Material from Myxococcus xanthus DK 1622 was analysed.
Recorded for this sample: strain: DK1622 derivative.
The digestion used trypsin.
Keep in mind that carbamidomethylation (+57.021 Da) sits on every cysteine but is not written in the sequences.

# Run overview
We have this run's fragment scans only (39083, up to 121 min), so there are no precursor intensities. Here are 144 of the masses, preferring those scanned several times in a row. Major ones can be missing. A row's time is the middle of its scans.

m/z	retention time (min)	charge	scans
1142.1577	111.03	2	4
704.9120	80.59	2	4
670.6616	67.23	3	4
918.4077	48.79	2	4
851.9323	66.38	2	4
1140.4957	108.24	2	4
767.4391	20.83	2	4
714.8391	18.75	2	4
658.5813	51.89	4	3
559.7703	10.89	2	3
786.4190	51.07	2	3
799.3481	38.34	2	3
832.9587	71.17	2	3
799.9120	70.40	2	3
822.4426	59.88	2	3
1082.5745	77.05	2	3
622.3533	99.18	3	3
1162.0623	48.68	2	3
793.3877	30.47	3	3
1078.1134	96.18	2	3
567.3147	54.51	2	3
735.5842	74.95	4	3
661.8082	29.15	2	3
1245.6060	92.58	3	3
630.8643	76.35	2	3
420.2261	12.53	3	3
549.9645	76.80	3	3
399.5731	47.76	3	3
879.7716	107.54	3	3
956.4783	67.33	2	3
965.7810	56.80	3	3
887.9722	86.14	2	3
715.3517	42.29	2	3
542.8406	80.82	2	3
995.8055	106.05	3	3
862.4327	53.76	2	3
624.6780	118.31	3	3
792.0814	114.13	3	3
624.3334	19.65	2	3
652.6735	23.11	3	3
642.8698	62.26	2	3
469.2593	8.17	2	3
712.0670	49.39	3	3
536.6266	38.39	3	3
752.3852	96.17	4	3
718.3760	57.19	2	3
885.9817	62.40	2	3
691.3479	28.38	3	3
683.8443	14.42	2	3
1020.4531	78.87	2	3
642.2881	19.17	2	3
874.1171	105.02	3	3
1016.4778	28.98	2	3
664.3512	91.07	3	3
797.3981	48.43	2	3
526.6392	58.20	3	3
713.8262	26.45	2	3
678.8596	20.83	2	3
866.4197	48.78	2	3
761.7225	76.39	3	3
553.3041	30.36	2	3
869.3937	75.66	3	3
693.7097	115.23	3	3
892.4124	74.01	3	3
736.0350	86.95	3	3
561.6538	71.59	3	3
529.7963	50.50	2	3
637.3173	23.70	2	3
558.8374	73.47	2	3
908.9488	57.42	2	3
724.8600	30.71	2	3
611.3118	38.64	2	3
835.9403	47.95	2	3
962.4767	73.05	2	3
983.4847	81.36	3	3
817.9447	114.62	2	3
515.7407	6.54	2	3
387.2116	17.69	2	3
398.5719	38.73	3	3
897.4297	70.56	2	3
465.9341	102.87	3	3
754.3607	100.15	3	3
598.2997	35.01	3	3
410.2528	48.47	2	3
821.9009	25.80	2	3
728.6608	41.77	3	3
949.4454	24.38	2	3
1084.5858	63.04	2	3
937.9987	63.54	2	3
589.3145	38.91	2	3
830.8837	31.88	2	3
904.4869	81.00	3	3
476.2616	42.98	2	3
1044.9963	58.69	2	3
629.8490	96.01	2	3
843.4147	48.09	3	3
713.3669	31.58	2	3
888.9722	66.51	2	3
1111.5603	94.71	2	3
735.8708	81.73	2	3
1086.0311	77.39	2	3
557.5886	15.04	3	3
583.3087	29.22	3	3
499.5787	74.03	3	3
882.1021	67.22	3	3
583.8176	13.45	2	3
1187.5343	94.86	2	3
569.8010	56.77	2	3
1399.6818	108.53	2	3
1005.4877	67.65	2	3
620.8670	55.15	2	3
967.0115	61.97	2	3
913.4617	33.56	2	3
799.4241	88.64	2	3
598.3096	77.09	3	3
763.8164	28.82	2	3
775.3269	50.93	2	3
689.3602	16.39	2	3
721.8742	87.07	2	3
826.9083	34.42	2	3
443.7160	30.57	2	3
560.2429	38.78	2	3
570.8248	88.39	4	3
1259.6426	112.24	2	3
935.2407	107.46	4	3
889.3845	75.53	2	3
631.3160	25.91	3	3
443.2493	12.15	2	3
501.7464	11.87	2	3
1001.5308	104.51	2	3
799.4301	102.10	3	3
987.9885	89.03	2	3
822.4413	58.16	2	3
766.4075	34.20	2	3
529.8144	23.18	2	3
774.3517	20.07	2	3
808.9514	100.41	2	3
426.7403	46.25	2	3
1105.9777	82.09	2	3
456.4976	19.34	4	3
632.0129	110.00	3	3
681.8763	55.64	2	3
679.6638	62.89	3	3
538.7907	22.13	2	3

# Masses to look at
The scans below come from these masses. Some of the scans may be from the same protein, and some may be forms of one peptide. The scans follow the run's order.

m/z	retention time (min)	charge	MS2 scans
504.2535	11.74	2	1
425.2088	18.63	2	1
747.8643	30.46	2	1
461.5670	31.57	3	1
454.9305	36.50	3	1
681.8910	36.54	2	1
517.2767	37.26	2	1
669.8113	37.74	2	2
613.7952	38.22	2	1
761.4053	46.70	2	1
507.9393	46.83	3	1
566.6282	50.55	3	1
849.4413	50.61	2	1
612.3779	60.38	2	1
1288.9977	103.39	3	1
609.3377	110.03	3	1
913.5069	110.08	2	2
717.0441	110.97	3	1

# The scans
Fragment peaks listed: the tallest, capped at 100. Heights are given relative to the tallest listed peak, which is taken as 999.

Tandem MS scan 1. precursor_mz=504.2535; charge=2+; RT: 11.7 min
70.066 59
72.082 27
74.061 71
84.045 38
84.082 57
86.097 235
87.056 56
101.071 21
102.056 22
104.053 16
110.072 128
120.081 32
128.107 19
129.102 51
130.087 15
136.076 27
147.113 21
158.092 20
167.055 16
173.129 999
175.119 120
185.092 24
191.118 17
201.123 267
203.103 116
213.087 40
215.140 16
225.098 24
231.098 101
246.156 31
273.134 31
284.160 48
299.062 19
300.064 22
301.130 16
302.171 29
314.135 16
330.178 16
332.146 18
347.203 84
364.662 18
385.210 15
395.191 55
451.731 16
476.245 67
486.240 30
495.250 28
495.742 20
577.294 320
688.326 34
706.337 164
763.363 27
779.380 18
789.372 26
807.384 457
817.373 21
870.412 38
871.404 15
Best candidate: SLTETETAR (confident)
From: Transcriptional regulator, LuxR family (MXAN_6889, Q1CX69)
Peak assignments:
ion	m/z
imm(T)	74.061
imm(E-18)	84.045
imm(L/I)	86.097
imm(E)	102.056
y1-17	158.092
a2	173.129
y1	175.119
b2	201.123
TE-28 internal	203.103
TE-18 internal	213.087
LT internal	215.140
TE internal	231.098
y2	246.156
b3-18	284.160
b3	302.171
TET-18 internal	314.135
y3-17	330.178
TET internal	332.146
y3	347.203
y7-18^2	395.191
y8-18^2	451.731
y4	476.245
prec-18^2	495.250
prec-17^2	495.742
y5	577.294
y6-18	688.326
y6	706.337
y7-18	789.372
y7	807.384

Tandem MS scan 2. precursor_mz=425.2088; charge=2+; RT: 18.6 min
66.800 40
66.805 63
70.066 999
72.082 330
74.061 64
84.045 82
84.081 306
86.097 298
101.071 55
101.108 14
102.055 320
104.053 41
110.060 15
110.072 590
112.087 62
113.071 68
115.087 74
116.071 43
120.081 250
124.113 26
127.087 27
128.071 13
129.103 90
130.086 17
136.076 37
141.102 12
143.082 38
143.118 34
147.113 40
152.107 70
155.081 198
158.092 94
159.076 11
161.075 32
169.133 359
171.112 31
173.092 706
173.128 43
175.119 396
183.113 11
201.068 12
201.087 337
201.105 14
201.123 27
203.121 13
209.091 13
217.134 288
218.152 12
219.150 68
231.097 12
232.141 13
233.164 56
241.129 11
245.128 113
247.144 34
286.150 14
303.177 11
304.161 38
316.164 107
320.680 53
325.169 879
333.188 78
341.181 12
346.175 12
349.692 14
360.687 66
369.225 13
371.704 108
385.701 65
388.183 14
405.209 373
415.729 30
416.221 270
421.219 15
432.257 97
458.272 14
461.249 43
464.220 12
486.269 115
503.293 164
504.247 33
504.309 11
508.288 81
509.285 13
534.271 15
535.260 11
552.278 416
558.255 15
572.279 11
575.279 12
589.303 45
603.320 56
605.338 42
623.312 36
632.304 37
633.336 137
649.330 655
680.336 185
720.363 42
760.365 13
Best candidate: AEPFTER (confident)
From: Transcriptional regulator, LuxR family (MXAN_6889, Q1CX69)
Peak assignments:
ion	m/z
imm(P)	70.066
imm(T)	74.061
imm(E-18)	84.045
imm(E)	102.055
imm(R-17)	112.087
imm(F)	120.081
y1-17	158.092
a2	173.092
y1	175.119
b2	201.087
PF-28 internal	217.134
TE internal	231.097
PF internal	245.128
y2-18	286.150
y2	304.161
y5-18^2	316.164
y5^2	325.169
PFT internal	346.175
y3-17	388.183
y3	405.209
y4-18	534.271
y4	552.278
y5-17	632.304
y5	649.330
y6-18	760.365

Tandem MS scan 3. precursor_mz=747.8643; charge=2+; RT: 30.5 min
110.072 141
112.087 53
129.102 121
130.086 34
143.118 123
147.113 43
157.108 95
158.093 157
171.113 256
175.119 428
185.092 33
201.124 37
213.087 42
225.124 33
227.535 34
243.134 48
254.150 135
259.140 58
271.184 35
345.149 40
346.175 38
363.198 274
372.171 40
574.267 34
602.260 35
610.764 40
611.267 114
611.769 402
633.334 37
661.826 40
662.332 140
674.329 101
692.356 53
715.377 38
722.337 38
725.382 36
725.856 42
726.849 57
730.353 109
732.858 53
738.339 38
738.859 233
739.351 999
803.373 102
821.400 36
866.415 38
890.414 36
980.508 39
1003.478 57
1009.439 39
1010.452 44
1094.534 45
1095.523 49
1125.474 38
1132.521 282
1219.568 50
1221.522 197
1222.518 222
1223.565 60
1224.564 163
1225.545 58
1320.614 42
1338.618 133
Best candidate: RLGMSEESLESTR (confident)
From: Transcriptional regulator, LuxR family (MXAN_6889, Q1CX69)
Peak assignments:
ion	m/z
imm(R-17)	112.087
LG-28 internal	143.118
y1-18	157.108
y1-17	158.093
LG internal	171.113
y1	175.119
SL internal	201.124
LE-18 internal	225.124
LE internal	243.134
y2-17	259.140
y3-17	346.175
y3	363.198
b6	674.329
y6	692.356
prec-18^2	738.859
prec-17^2	739.351
b7	803.373
y7	821.400
b8	890.414
b9	1003.478
b10	1132.521
b11	1219.568
y11	1225.545
b12	1320.614
y12	1338.618

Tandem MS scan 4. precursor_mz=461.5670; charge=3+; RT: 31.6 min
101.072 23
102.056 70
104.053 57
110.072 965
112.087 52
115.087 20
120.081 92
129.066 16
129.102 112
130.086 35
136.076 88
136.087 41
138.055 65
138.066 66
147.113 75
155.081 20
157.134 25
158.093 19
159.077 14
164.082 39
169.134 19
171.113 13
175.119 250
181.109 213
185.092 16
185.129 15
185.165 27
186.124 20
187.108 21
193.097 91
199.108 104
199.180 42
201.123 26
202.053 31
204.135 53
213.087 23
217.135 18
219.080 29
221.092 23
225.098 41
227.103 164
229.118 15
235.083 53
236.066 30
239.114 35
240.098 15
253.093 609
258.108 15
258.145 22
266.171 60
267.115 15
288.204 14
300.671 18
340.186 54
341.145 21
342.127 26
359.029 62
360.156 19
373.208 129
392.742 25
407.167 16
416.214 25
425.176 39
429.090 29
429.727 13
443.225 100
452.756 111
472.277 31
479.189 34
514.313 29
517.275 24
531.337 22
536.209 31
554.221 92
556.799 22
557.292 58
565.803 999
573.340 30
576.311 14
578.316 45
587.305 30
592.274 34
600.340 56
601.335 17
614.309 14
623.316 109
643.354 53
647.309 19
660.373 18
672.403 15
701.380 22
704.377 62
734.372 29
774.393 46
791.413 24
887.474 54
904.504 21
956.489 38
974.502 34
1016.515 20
Best candidate: HDPELMESLRR (confident)
From: Transcriptional regulator, LuxR family (MXAN_6889, Q1CX69)
Peak assignments:
ion	m/z
imm(E)	102.056
imm(M)	104.053
imm(H)	110.072
imm(R-17)	112.087
y1-17	158.093
y1	175.119
DP-28 internal	185.092
PE-28 internal	199.108
SL internal	201.123
DP internal	213.087
a2	225.098
PE internal	227.103
b2-18	235.083
b4^2	240.098
b2	253.093
y4^2	266.171
PEL internal	340.186
DPE internal	342.127
y7^2	452.756
b4	479.189
y4-17	514.313
y8^2	517.275
y4	531.337
y9-18^2	556.799
y9-17^2	557.292
y9^2	565.803
b5	592.274
y10-18^2	614.309
y10^2	623.316
y5-17	643.354
y5	660.373
y6-17	774.393
y6	791.413
y7-17	887.474
y7	904.504
y8-17	1016.515
Likely co-fragmented peptide: HTGEEPFDVPEK (3+), giving y1 147.113, b2 239.114, y3 373.208, b4 425.176, y4 472.277, b5 554.221, y5 587.305, y6 734.372

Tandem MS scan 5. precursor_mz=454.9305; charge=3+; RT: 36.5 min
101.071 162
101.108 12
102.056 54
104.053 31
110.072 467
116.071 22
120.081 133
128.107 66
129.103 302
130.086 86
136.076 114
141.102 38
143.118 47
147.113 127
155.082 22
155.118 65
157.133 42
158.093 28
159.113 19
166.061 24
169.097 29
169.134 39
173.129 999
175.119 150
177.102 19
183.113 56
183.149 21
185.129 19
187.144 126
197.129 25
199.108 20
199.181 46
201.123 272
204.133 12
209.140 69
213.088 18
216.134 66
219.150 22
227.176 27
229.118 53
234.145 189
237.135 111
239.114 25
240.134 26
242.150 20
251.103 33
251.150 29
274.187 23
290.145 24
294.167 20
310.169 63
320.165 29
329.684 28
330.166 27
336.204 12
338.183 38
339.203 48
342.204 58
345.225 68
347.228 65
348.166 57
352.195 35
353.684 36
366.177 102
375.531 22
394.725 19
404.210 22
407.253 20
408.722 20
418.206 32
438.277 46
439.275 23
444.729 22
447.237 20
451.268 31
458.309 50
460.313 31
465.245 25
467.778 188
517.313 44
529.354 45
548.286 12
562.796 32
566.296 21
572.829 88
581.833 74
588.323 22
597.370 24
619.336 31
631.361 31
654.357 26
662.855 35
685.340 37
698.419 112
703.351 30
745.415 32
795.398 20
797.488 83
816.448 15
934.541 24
Best candidate: TVEVHVTHLLSK (confident)
From: Transcriptional regulator, LuxR family (MXAN_6889, Q1CX69)
Peak assignments:
ion	m/z
imm(K)	101.108
imm(E)	102.056
imm(H)	110.072
y1-18	129.103
y1-17	130.086
y1	147.113
a2	173.129
b2-18	183.113
LL-28 internal	199.181
b2	201.123
VH-28 internal	209.140
y2-18	216.134
LL internal	227.176
VE internal	229.118
y2	234.145
VH internal	237.135
TH internal	239.114
HL internal	251.150
b3	330.166
VHV internal	336.204
HVT internal	338.183
y3	347.228
EVH-18 internal	348.166
EVH internal	366.177
VTHL internal	451.268
y4	460.313
VEVH internal	465.245
y8^2	467.778
y9^2	517.313
b5-18	548.286
b5	566.296
y10-18^2	572.829
y10^2	581.833
y5	597.370
y11^2	631.361
y6	698.419
y7	797.488
y8	934.541

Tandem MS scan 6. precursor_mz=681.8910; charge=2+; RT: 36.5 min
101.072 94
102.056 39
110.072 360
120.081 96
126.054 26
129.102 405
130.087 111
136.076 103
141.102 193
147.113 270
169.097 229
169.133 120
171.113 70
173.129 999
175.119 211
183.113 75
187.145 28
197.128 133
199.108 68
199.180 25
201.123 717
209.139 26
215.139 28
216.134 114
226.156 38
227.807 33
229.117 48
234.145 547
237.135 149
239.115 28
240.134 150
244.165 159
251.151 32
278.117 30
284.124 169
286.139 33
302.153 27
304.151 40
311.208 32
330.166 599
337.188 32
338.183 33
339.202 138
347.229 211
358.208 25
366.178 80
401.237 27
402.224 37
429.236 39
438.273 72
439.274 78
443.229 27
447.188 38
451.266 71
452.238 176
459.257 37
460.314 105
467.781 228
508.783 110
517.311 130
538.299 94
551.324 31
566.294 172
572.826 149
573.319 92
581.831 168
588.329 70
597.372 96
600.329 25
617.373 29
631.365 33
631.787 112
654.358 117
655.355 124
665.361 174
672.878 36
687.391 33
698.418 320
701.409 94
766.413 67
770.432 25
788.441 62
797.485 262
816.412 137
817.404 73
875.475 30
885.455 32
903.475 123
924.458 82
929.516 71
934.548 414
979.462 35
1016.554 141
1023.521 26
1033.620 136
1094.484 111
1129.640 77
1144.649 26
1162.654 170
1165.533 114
Same neutral mass as scan 5, at another charge and at about the same time. Recurring here: that scan's y5, y6, y7, y8, y8^2, y9^2, y10^2 and y11^2.
Best candidate: TVEVHVTHLLSK (confident)
From: Transcriptional regulator, LuxR family (MXAN_6889, Q1CX69)
Peak assignments:
ion	m/z
imm(E)	102.056
imm(H)	110.072
y1-18	129.102
y1-17	130.087
y1	147.113
a2	173.129
b2-18	183.113
b2	201.123
VH-28 internal	209.139
y2-18	216.134
VE internal	229.117
y2	234.145
VH internal	237.135
TH internal	239.115
HL internal	251.151
b3	330.166
HVT internal	338.183
y3	347.229
EVH internal	366.178
a4	401.237
b4	429.236
b8-18^2	443.229
VTHL internal	451.266
b8^2	452.238
y8-17^2	459.257
y4	460.314
y8^2	467.781
b9^2	508.783
y9^2	517.311
a5	538.299
b5	566.294
y10-18^2	572.826
y10-17^2	573.319
y10^2	581.831
y5	597.372
y11^2	631.365
b6	665.361
prec-18^2	672.878
y6	698.418
b7	766.413
y7	797.485
a8	875.475
b8-18	885.455
b8	903.475
y8	934.548
b9	1016.554
y9	1033.620
b10	1129.640
y10-18	1144.649
y10	1162.654
Likely co-fragmented peptide: VPADYGWNTNPK (2+), giving b2 197.128, y2 244.165, y3 358.208, y8 979.462, y9 1094.484, y10 1165.533

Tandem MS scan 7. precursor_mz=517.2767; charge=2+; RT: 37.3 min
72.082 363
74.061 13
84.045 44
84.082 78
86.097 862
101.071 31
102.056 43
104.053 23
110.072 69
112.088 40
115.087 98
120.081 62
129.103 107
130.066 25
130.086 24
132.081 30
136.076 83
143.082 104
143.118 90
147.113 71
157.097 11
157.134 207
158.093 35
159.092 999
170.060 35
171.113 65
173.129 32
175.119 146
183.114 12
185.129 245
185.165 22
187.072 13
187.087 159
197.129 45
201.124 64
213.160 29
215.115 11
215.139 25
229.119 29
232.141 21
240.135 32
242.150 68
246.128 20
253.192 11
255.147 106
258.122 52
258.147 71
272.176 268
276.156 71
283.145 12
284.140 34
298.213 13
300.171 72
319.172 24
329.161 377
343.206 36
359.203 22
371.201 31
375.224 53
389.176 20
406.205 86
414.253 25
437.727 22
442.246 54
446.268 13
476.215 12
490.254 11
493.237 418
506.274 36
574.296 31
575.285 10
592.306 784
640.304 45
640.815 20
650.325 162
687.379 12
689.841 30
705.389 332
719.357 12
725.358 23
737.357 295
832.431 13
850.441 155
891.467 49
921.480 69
Best candidate: AAWIVSSSGR (confident)
From: Transcriptional regulator, LuxR family (MXAN_6889, Q1CX69)
Peak assignments:
ion	m/z
imm(V)	72.082
imm(L/I)	86.097
imm(R-17)	112.088
a2	115.087
b2	143.082
y1-17	158.093
imm(W)	159.092
y1	175.119
IV-28 internal	185.165
IV internal	213.160
y2-17	215.115
y2	232.141
AW internal	258.122
WI-28 internal	272.176
WI internal	300.171
y3	319.172
b3	329.161
y4-17	389.176
y4	406.205
a4	414.253
y8-17^2	437.727
b4	442.246
y5-17	476.215
y5	493.237
y6-18	574.296
y6	592.306
y7-18	687.379
y7	705.389
y8	891.467

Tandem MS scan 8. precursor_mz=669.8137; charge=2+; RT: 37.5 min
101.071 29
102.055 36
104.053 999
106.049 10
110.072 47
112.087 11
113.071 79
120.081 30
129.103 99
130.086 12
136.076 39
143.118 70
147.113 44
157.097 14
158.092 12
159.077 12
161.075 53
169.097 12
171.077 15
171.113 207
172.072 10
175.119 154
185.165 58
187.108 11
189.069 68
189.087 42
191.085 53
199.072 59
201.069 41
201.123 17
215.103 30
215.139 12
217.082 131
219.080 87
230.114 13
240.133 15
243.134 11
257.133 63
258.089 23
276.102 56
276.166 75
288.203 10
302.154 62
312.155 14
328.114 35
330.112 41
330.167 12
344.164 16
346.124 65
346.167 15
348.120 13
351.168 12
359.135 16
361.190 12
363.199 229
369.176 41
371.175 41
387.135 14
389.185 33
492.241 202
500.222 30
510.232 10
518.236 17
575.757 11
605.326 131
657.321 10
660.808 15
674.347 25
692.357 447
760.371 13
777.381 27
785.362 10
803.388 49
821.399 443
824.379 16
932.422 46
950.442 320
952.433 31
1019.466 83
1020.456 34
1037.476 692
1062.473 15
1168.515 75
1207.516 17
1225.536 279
Relative to scan 3, the neutral mass is about 156.10 Da lighter. The peaks in common include that scan's y1, y3, y6, y7 and y11.
Best candidate: LGMSEESLESTR (confident)
From: Transcriptional regulator, LuxR family (MXAN_6889, Q1CX69)
Peak assignments:
ion	m/z
imm(E)	102.055
imm(M)	104.053
imm(R-17)	112.087
a2	143.118
y1-17	158.092
GM-28 internal	161.075
ST-18 internal	171.077
b2	171.113
y1	175.119
GM internal	189.069
ST internal	189.087
MS-28 internal	191.085
SE-18 internal	199.072
MS-18 internal	201.069
SL internal	201.123
LE-28 internal	215.139
SE internal	217.082
MS internal	219.080
LE internal	243.134
GMS-18 internal	258.089
GMS internal	276.102
y2	276.166
b3	302.154
ESL-18 internal	312.155
SEE-18 internal	328.114
MSE-18 internal	330.112
ESL internal	330.167
SEE internal	346.124
MSE internal	348.120
a4	361.190
y3	363.199
b4-18	371.175
b4	389.185
y4	492.241
b5-18	500.222
y9-18^2	510.232
y10-18^2	575.757
y5	605.326
prec-18^2	660.808
y6-18	674.347
y6	692.357
y7-18	803.388
y7	821.399
y8	950.442
y9-18	1019.466
y9-17	1020.456
y9	1037.476
y10	1168.515
y11-18	1207.516
y11	1225.536

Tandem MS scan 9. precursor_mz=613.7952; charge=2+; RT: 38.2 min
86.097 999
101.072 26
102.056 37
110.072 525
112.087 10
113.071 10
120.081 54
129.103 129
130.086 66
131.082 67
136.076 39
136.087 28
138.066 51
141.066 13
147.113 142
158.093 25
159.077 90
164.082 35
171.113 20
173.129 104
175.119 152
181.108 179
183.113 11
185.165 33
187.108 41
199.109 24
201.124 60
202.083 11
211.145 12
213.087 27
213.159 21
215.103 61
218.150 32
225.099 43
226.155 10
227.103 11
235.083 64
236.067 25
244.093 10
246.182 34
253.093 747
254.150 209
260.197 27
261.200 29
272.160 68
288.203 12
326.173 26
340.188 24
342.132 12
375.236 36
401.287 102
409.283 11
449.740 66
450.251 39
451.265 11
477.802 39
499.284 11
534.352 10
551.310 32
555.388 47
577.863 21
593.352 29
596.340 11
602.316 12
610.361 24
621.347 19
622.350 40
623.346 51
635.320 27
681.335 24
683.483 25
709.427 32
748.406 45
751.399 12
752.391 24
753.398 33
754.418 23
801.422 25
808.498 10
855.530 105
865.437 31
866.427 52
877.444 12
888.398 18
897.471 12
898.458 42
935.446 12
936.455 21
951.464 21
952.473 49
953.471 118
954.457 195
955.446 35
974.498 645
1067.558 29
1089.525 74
Against scan 4, this peptide measures about 156.10 Da lighter. The peaks in common include that scan's b2 and y1. Shifted by that mass: that scan's y4 to 375.236 (y3 here), y6 to 635.320 (y5 here), y7 to 748.406 (y6 here).
Best candidate: HDPELMESLR (confident)
From: Transcriptional regulator, LuxR family (MXAN_6889, Q1CX69)
Peak assignments:
ion	m/z
imm(L/I)	86.097
imm(E)	102.056
imm(H)	110.072
imm(R-17)	112.087
y1-17	158.093
SL-28 internal	173.129
y1	175.119
SL-18 internal	183.113
PE-28 internal	199.109
SL internal	201.124
DP internal	213.087
a2	225.099
PE internal	227.103
b2-18	235.083
b2	253.093
y2	288.203
PEL internal	340.188
DPE internal	342.132
y3	375.236
y5	635.320
y6	748.406
y7	877.444
y8	974.498
y9	1089.525

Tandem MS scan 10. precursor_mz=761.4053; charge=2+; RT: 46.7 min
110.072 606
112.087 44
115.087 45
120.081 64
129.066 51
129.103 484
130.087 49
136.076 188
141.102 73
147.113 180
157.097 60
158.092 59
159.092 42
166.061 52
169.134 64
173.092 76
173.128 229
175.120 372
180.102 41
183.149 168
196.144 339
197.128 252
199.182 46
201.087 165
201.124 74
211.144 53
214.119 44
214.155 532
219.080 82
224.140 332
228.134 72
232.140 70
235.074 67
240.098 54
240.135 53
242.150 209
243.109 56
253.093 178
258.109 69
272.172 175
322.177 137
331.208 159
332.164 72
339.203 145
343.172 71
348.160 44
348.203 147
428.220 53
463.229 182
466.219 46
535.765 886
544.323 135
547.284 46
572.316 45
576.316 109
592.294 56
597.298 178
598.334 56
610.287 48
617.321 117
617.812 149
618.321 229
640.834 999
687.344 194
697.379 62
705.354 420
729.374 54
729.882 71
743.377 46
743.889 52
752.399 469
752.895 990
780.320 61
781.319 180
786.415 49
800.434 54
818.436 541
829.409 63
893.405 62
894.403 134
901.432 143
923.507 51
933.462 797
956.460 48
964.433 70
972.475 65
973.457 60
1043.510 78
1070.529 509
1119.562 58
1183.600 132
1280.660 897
Best candidate: QLPLHDLSASEVGR (confident)
From: Transcriptional regulator, LuxR family (MXAN_6889, Q1CX69)
Peak assignments:
ion	m/z
imm(H)	110.072
imm(R-17)	112.087
VG-28 internal	129.103
VG internal	157.097
y1-17	158.092
LS-28 internal	173.128
y1	175.120
LP-28 internal	183.149
LS internal	201.124
LP internal	211.144
a2	214.155
b2-18	224.140
y2	232.140
b2	242.150
HD internal	253.093
b3-17	322.177
y3	331.208
b3	339.203
PLH internal	348.203
PLHD internal	463.229
y10^2	535.765
y5	547.284
b5-17	572.316
PLHDL internal	576.316
y6	618.321
y12^2	640.834
b6-17	687.344
y13^2	697.379
y7	705.354
prec-18^2	752.399
prec-17^2	752.895
b7-17	800.434
y8	818.436
y9	933.462
y10	1070.529
y11	1183.600
y12	1280.660

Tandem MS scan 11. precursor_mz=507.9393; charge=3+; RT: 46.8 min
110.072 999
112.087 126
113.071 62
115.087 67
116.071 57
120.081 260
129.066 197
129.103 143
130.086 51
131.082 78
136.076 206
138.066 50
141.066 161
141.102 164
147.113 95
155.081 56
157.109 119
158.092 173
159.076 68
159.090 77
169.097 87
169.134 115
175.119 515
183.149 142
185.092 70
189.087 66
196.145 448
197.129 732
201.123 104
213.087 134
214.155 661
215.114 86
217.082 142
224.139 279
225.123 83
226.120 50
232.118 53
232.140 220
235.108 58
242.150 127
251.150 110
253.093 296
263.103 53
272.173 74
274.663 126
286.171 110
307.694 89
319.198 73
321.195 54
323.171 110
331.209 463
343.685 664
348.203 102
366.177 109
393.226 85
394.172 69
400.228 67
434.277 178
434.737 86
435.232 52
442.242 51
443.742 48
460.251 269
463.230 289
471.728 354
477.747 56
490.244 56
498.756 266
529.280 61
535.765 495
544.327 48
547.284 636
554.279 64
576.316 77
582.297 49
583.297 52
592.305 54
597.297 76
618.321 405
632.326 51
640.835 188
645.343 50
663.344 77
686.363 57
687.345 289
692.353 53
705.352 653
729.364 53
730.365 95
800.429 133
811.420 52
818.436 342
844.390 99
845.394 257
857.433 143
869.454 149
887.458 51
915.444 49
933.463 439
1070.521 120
Same neutral mass as scan 10, in a different charge state and at about the same time. Shared peaks include that scan's y5, y6, y7, y8, y9, y10, y10^2 and y12^2.
Best candidate: QLPLHDLSASEVGR (confident)
From: Transcriptional regulator, LuxR family (MXAN_6889, Q1CX69)
Peak assignments:
ion	m/z
imm(H)	110.072
imm(R-17)	112.087
SA-28 internal	131.082
SA-18 internal	141.066
y1-18	157.109
y1-17	158.092
SA internal	159.076
y1	175.119
SE-28 internal	189.087
LS internal	201.123
a2	214.155
y2-17	215.114
SE internal	217.082
b2-18	224.139
b2-17	225.123
y2	232.140
b2	242.150
LH internal	251.150
HD internal	253.093
b5-18^2	286.171
b3-18	321.195
y3	331.209
b6-18^2	343.685
PLH internal	348.203
LHD internal	366.177
b7-18^2	400.228
b4-18	434.277
y4-18	442.242
b8-18^2	443.742
y4	460.251
PLHD internal	463.230
y10^2	535.765
y5	547.284
PLHDL internal	576.316
y11-18^2	583.297
y11^2	592.305
y6	618.321
y12-17^2	632.326
y12^2	640.835
PLHDLS internal	663.344
b6-18	686.363
b6-17	687.345
y7	705.352
b7-17	800.429
y8	818.436
b8-17	887.458
y9	933.463
y10	1070.521

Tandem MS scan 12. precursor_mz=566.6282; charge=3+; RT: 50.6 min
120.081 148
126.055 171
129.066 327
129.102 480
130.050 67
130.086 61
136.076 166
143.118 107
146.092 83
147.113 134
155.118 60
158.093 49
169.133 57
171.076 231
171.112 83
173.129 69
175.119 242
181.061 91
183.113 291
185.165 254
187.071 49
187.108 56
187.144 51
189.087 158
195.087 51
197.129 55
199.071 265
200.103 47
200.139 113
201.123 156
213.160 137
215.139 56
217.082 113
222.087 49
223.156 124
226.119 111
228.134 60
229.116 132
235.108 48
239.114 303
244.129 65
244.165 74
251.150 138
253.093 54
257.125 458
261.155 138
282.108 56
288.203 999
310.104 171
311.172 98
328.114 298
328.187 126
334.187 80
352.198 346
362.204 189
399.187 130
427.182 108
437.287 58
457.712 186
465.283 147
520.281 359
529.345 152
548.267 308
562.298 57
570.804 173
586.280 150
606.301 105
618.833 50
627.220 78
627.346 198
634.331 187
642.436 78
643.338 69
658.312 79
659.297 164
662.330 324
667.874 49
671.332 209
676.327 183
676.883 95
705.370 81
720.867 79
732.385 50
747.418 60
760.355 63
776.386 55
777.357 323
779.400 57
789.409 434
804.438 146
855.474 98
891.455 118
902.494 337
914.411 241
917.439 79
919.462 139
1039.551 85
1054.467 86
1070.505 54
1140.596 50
Best candidate: ESEVLTHIIQGETNK (confident)
From: Transcriptional regulator, LuxR family (MXAN_6889, Q1CX69)
Peak assignments:
ion	m/z
y1-18	129.102
y1-17	130.086
y1	147.113
a2	189.087
b2-18	199.071
b2	217.082
y2-17	244.129
y2	261.155
b3-18	328.114
LTH-18 internal	334.187
LTH internal	352.198
y3	362.204
b4-18	427.182
LTHI internal	465.283
y9^2	520.281
y5	548.267
y10^2	570.804
y11-17^2	618.833
y11^2	627.346
y6-18	658.312
y6-17	659.297
y12-18^2	667.874
y6	676.327
y12^2	676.883
b14^2	776.386
y7	789.409
b8-18	891.455
y8	902.494
y9	1039.551
y10	1140.596

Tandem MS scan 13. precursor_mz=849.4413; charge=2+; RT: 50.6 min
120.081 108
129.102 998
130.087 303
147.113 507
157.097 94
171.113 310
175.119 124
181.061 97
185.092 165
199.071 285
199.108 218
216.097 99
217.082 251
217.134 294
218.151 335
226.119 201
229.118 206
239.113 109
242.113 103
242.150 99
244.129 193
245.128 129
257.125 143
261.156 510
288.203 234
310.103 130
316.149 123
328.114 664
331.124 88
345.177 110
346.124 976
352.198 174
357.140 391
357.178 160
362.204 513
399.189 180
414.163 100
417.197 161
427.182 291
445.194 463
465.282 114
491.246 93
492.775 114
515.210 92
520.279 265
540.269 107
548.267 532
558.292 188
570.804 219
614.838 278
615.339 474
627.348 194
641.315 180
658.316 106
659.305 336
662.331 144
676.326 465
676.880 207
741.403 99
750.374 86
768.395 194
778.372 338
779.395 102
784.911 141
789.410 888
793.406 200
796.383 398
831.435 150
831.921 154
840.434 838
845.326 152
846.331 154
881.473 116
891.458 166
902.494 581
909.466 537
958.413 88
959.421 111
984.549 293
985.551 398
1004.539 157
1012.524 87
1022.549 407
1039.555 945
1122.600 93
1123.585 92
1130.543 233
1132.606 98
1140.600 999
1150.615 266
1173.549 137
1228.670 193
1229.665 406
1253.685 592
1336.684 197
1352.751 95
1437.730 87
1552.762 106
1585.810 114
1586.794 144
Same neutral mass as scan 12, at another charge and at about the same time. The peaks in common include scan 12's y7, y8, y9, y9^2, y10, y10^2, y11^2 and y12^2.
Best candidate: ESEVLTHIIQGETNK (confident)
From: Transcriptional regulator, LuxR family (MXAN_6889, Q1CX69)
Peak assignments:
ion	m/z
y1-18	129.102
y1-17	130.087
y1	147.113
b2-18	199.071
TN internal	216.097
b2	217.082
EV internal	229.118
TH internal	239.113
IQ internal	242.150
y2-17	244.129
y2	261.156
SEV internal	316.149
b3-18	328.114
y3-17	345.177
b3	346.124
LTH internal	352.198
y3	362.204
a4	417.197
b4-18	427.182
b4	445.194
LTHI internal	465.282
y4	491.246
y9^2	520.279
b5-18	540.269
y5	548.267
y10^2	570.804
y11^2	627.348
b6-18	641.315
y6-18	658.316
y6-17	659.305
y6	676.326
y12^2	676.880
y13^2	741.403
b7-18	778.372
y14^2	784.911
y7	789.410
b7	796.383
prec-18^2	840.434
a8	881.473
b8-18	891.458
y8	902.494
b8	909.466
b9-18	1004.539
b9	1022.549
y9	1039.555
y10-18	1122.600
b10-18	1132.606
y10	1140.600
b10	1150.615
y11	1253.685
b12	1336.684
y12	1352.751
b13	1437.730
Likely co-fragmented peptide: TPSGGDTGGDLPSGDPFPTRPSVEAK (3+), giving b2 199.108, y2 218.151, b6 515.210, b10 845.326, b11 958.413, y9 984.549, y11 1228.670

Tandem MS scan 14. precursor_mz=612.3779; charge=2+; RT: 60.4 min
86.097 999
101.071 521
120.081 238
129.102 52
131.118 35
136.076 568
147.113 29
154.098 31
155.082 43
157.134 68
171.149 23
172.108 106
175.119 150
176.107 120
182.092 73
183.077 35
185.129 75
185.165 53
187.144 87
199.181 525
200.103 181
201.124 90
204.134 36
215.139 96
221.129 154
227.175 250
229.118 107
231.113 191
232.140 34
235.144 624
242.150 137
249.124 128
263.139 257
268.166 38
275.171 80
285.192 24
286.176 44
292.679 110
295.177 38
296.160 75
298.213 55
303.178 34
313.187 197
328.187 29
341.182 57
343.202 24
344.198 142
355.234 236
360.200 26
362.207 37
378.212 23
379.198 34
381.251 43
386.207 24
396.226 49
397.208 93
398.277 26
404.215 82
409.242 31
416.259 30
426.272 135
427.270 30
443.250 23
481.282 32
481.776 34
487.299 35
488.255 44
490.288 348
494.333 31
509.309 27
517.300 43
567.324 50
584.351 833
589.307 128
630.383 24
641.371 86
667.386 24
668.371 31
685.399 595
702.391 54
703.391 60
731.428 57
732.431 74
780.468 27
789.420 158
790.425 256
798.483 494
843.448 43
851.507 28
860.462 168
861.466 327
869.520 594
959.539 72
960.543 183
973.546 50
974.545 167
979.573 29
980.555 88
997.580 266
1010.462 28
Best candidate: LLQALTPALQR (confident)
From: Transcriptional regulator, LuxR family (MXAN_6889, Q1CX69)
Peak assignments:
ion	m/z
imm(L/I)	86.097
imm(Q)	101.071
AL-28 internal	157.134
QA-28 internal	172.108
y1	175.119
AL internal	185.129
LT-28 internal	187.144
a2	199.181
QA internal	200.103
LT internal	215.139
b2	227.175
LQ internal	242.150
ALT-18 internal	268.166
ALT internal	286.176
y5^2	292.679
y2	303.178
LQA internal	313.187
y6^2	343.202
b3	355.234
a4	398.277
b4-17	409.242
y3	416.259
b4	426.272
y4	487.299
y9-18^2	490.288
y5-17	567.324
y5	584.351
y6-18	667.386
y6-17	668.371
y6	685.399
y7-18	780.468
y7	798.483
y8-18	851.507
y8	869.520
y9-18	979.573
y9-17	980.555
y9	997.580
Likely co-fragmented peptide: FTLASLTQQGR (2+), giving y2 232.140, b2 249.124, y3 360.200, b3 362.207, y4 488.255, y5 589.307, y6 702.391, y7 789.420, y8 860.462, y9 973.546

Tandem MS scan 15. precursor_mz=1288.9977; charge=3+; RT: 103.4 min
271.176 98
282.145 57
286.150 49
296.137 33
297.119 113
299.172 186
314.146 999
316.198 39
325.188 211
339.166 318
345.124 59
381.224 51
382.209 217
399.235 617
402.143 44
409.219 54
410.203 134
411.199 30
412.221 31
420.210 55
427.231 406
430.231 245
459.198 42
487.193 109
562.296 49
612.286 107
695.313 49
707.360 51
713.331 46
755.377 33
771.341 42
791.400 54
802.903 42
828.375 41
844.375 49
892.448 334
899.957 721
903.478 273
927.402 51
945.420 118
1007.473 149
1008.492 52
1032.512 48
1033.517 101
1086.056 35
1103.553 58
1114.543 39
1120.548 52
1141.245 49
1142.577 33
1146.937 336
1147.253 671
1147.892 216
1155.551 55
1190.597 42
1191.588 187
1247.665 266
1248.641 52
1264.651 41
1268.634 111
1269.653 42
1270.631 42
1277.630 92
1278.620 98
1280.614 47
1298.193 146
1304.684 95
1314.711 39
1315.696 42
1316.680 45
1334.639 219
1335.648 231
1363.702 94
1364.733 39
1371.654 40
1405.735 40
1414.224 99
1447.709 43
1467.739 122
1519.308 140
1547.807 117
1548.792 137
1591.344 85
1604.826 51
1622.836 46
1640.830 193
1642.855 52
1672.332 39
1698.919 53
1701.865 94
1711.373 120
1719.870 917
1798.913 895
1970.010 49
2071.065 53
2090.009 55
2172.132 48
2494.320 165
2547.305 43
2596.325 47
Best candidate: GAQGIPCSGPLTMTPLLTTGLPPHYLAIDTGTASSAAAR (confident)
From: Transcriptional regulator, LuxR family (MXAN_6889, Q1CX69)
Peak assignments:
ion	m/z
a4	286.150
b4-18	296.137
b4-17	297.119
QGI internal	299.172
b4	314.146
PCS internal	345.124
a5	399.235
PCSG internal	402.143
b5-18	409.219
b5-17	410.203
b5	427.231
y6	562.296
b8	771.341
y9	791.400
y16^2	802.903
b9	828.375
y10	892.448
y18^2	899.957
y11	1007.473
y22^2	1086.056
y12-17	1103.553
y12	1120.548
y23^2	1142.577
b24-18^2	1190.597
y13	1191.588
y25^2	1247.665
y26^2	1298.193
y14	1304.684
y27^2	1363.702
b14	1371.654
y28-17^2	1405.735
y28^2	1414.224
y15	1467.739
y30^2	1519.308
y31^2	1547.807
y32^2	1591.344
y16	1604.826
y17	1701.865
y34-17^2	1711.373
y34^2	1719.870
y18	1798.913
y25	2494.320

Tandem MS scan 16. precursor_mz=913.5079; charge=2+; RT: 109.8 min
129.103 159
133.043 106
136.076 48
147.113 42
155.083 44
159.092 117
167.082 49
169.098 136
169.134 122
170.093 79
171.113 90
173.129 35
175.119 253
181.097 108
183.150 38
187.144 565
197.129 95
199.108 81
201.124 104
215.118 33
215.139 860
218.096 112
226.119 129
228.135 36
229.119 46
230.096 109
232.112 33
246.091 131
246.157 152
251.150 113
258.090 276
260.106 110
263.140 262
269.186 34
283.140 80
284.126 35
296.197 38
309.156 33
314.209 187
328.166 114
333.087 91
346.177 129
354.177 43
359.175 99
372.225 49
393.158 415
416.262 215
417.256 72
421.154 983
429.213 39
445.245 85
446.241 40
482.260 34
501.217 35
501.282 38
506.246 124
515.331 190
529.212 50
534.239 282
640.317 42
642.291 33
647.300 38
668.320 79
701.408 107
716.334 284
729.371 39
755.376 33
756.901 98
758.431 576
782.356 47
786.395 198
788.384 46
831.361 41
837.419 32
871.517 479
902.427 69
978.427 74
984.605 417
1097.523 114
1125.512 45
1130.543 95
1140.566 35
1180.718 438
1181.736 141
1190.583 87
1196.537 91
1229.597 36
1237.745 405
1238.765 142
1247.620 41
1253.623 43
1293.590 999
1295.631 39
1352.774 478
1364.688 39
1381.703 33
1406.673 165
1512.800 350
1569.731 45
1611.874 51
Best candidate: TLVCDGPVLLGWVGLAR (confident)
From: Transcriptional regulator, LuxR family (MXAN_6889, Q1CX69)
Peak assignments:
ion	m/z
imm(C(cam))	133.043
GP internal	155.083
imm(W)	159.092
LG internal	171.113
y1	175.119
a2	187.144
b2-18	197.129
b2	215.139
VC-28 internal	232.112
y2	246.157
VC internal	260.106
b3-18	296.197
b3	314.209
CDG internal	333.087
y4	416.262
y5	515.331
y6	701.408
y14^2	756.901
y7	758.431
y8	871.517
y9	984.605
y11	1180.718
y12	1237.745
y13	1352.774
y14	1512.800
y15	1611.874

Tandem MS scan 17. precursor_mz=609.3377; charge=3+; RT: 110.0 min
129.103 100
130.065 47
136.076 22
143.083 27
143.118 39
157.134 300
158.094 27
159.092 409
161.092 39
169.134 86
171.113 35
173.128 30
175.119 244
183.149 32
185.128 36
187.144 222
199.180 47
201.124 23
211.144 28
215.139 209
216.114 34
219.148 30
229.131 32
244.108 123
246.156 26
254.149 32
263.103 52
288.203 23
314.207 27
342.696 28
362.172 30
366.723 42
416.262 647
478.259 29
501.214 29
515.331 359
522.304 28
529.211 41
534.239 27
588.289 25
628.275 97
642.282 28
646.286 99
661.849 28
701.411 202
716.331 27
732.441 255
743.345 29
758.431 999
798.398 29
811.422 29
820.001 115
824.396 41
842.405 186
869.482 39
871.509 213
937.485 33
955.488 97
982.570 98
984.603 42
Same neutral mass as scan 16, at another charge and at about the same time. Shared peaks include that scan's y1, y2, y4, y5, y6, y7, y8 and y9.
Best candidate: TLVCDGPVLLGWVGLAR (confident)
From: Transcriptional regulator, LuxR family (MXAN_6889, Q1CX69)
Peak assignments:
ion	m/z
LG-28 internal	143.118
LA-28 internal	157.134
y1-17	158.094
imm(W)	159.092
LG internal	171.113
y1	175.119
LA internal	185.128
a2	187.144
b2	215.139
GW-28 internal	216.114
y2-17	229.131
GW internal	244.108
y2	246.156
GPV internal	254.149
b3	314.207
y6-17^2	342.696
y4	416.262
y5	515.331
b6-18	628.275
b6	646.286
y6	701.411
b7	743.345
y7	758.431
b8-18	824.396
b8	842.405
y8	871.509
b9-18	937.485
b9	955.488
y9	984.603
Likely co-fragmented peptide: STPGRLSGLLLPLFSLR (3+), giving y2 288.203, y4 522.304, y6 732.441, b9 869.482, b10 982.570

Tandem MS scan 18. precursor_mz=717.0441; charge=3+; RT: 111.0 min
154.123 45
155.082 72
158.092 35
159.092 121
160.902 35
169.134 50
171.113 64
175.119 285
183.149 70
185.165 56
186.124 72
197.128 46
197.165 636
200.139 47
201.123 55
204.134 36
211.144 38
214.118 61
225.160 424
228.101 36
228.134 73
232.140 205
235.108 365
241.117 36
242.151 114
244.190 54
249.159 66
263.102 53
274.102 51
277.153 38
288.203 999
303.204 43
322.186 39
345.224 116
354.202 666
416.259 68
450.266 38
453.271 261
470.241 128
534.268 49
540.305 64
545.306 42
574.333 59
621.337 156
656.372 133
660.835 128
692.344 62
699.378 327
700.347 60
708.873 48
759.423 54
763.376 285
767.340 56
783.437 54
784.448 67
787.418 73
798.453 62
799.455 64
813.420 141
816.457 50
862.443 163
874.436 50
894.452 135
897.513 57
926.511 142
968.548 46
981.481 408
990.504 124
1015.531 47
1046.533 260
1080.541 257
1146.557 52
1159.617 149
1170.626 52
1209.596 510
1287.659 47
Best candidate: LRESGLMSTALQVAM[Oxidation]EALGR (confident)
From: Transcriptional regulator, LuxR family (MXAN_6889, Q1CX69)
Peak assignments:
ion	m/z
y1-17	158.092
y1	175.119
y2	232.140
ALG internal	242.151
ESG internal	274.102
y3	345.224
y4	416.259
y5	545.306
b6	656.372
y6	692.344
y7-64	699.378
y7	763.376
b7	787.418
y8	862.443
b8	874.436
b17-17^2	894.452
y9-64	926.511
y9	990.504
b10	1046.533
b11	1159.617
b12	1287.659

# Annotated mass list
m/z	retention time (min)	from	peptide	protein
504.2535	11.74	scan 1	SLTETETAR	Transcriptional regulator, LuxR family (Q1CX69)
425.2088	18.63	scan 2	AEPFTER	Transcriptional regulator, LuxR family (Q1CX69)
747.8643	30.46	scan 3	RLGMSEESLESTR	Transcriptional regulator, LuxR family (Q1CX69)
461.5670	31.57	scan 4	HDPELMESLRR	Transcriptional regulator, LuxR family (Q1CX69)
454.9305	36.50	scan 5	TVEVHVTHLLSK	Transcriptional regulator, LuxR family (Q1CX69)
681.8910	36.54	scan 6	TVEVHVTHLLSK	Transcriptional regulator, LuxR family (Q1CX69)
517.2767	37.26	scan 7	AAWIVSSSGR	Transcriptional regulator, LuxR family (Q1CX69)
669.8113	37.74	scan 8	LGMSEESLESTR	Transcriptional regulator, LuxR family (Q1CX69)
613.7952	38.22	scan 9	HDPELMESLR	Transcriptional regulator, LuxR family (Q1CX69)
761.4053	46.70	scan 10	QLPLHDLSASEVGR	Transcriptional regulator, LuxR family (Q1CX69)
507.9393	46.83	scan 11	QLPLHDLSASEVGR	Transcriptional regulator, LuxR family (Q1CX69)
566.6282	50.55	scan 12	ESEVLTHIIQGETNK	Transcriptional regulator, LuxR family (Q1CX69)
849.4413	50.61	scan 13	ESEVLTHIIQGETNK	Transcriptional regulator, LuxR family (Q1CX69)
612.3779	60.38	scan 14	LLQALTPALQR	Transcriptional regulator, LuxR family (Q1CX69)
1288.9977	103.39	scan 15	GAQGIPCSGPLTMTPLLTTGLPPHYLAIDTGTASSAAAR	Transcriptional regulator, LuxR family (Q1CX69)
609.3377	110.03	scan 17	TLVCDGPVLLGWVGLAR	Transcriptional regulator, LuxR family (Q1CX69)
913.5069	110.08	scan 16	TLVCDGPVLLGWVGLAR	Transcriptional regulator, LuxR family (Q1CX69)
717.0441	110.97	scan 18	LRESGLMSTALQVAM[Oxidation]EALGR	Transcriptional regulator, LuxR family (Q1CX69)

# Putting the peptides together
- Scans 1, 2, 3, 4, 5, 6, 7, 8, 9, 10, 11, 12, 13, 14, 15, 16, 17 and 18: 14 peptides of Transcriptional regulator, LuxR family (MXAN_6889, Q1CX69). These scans cover residues 110-145, 169-192, 196-206, 214-243, 258-307, 321-335 and 347-358 of its 375 residues.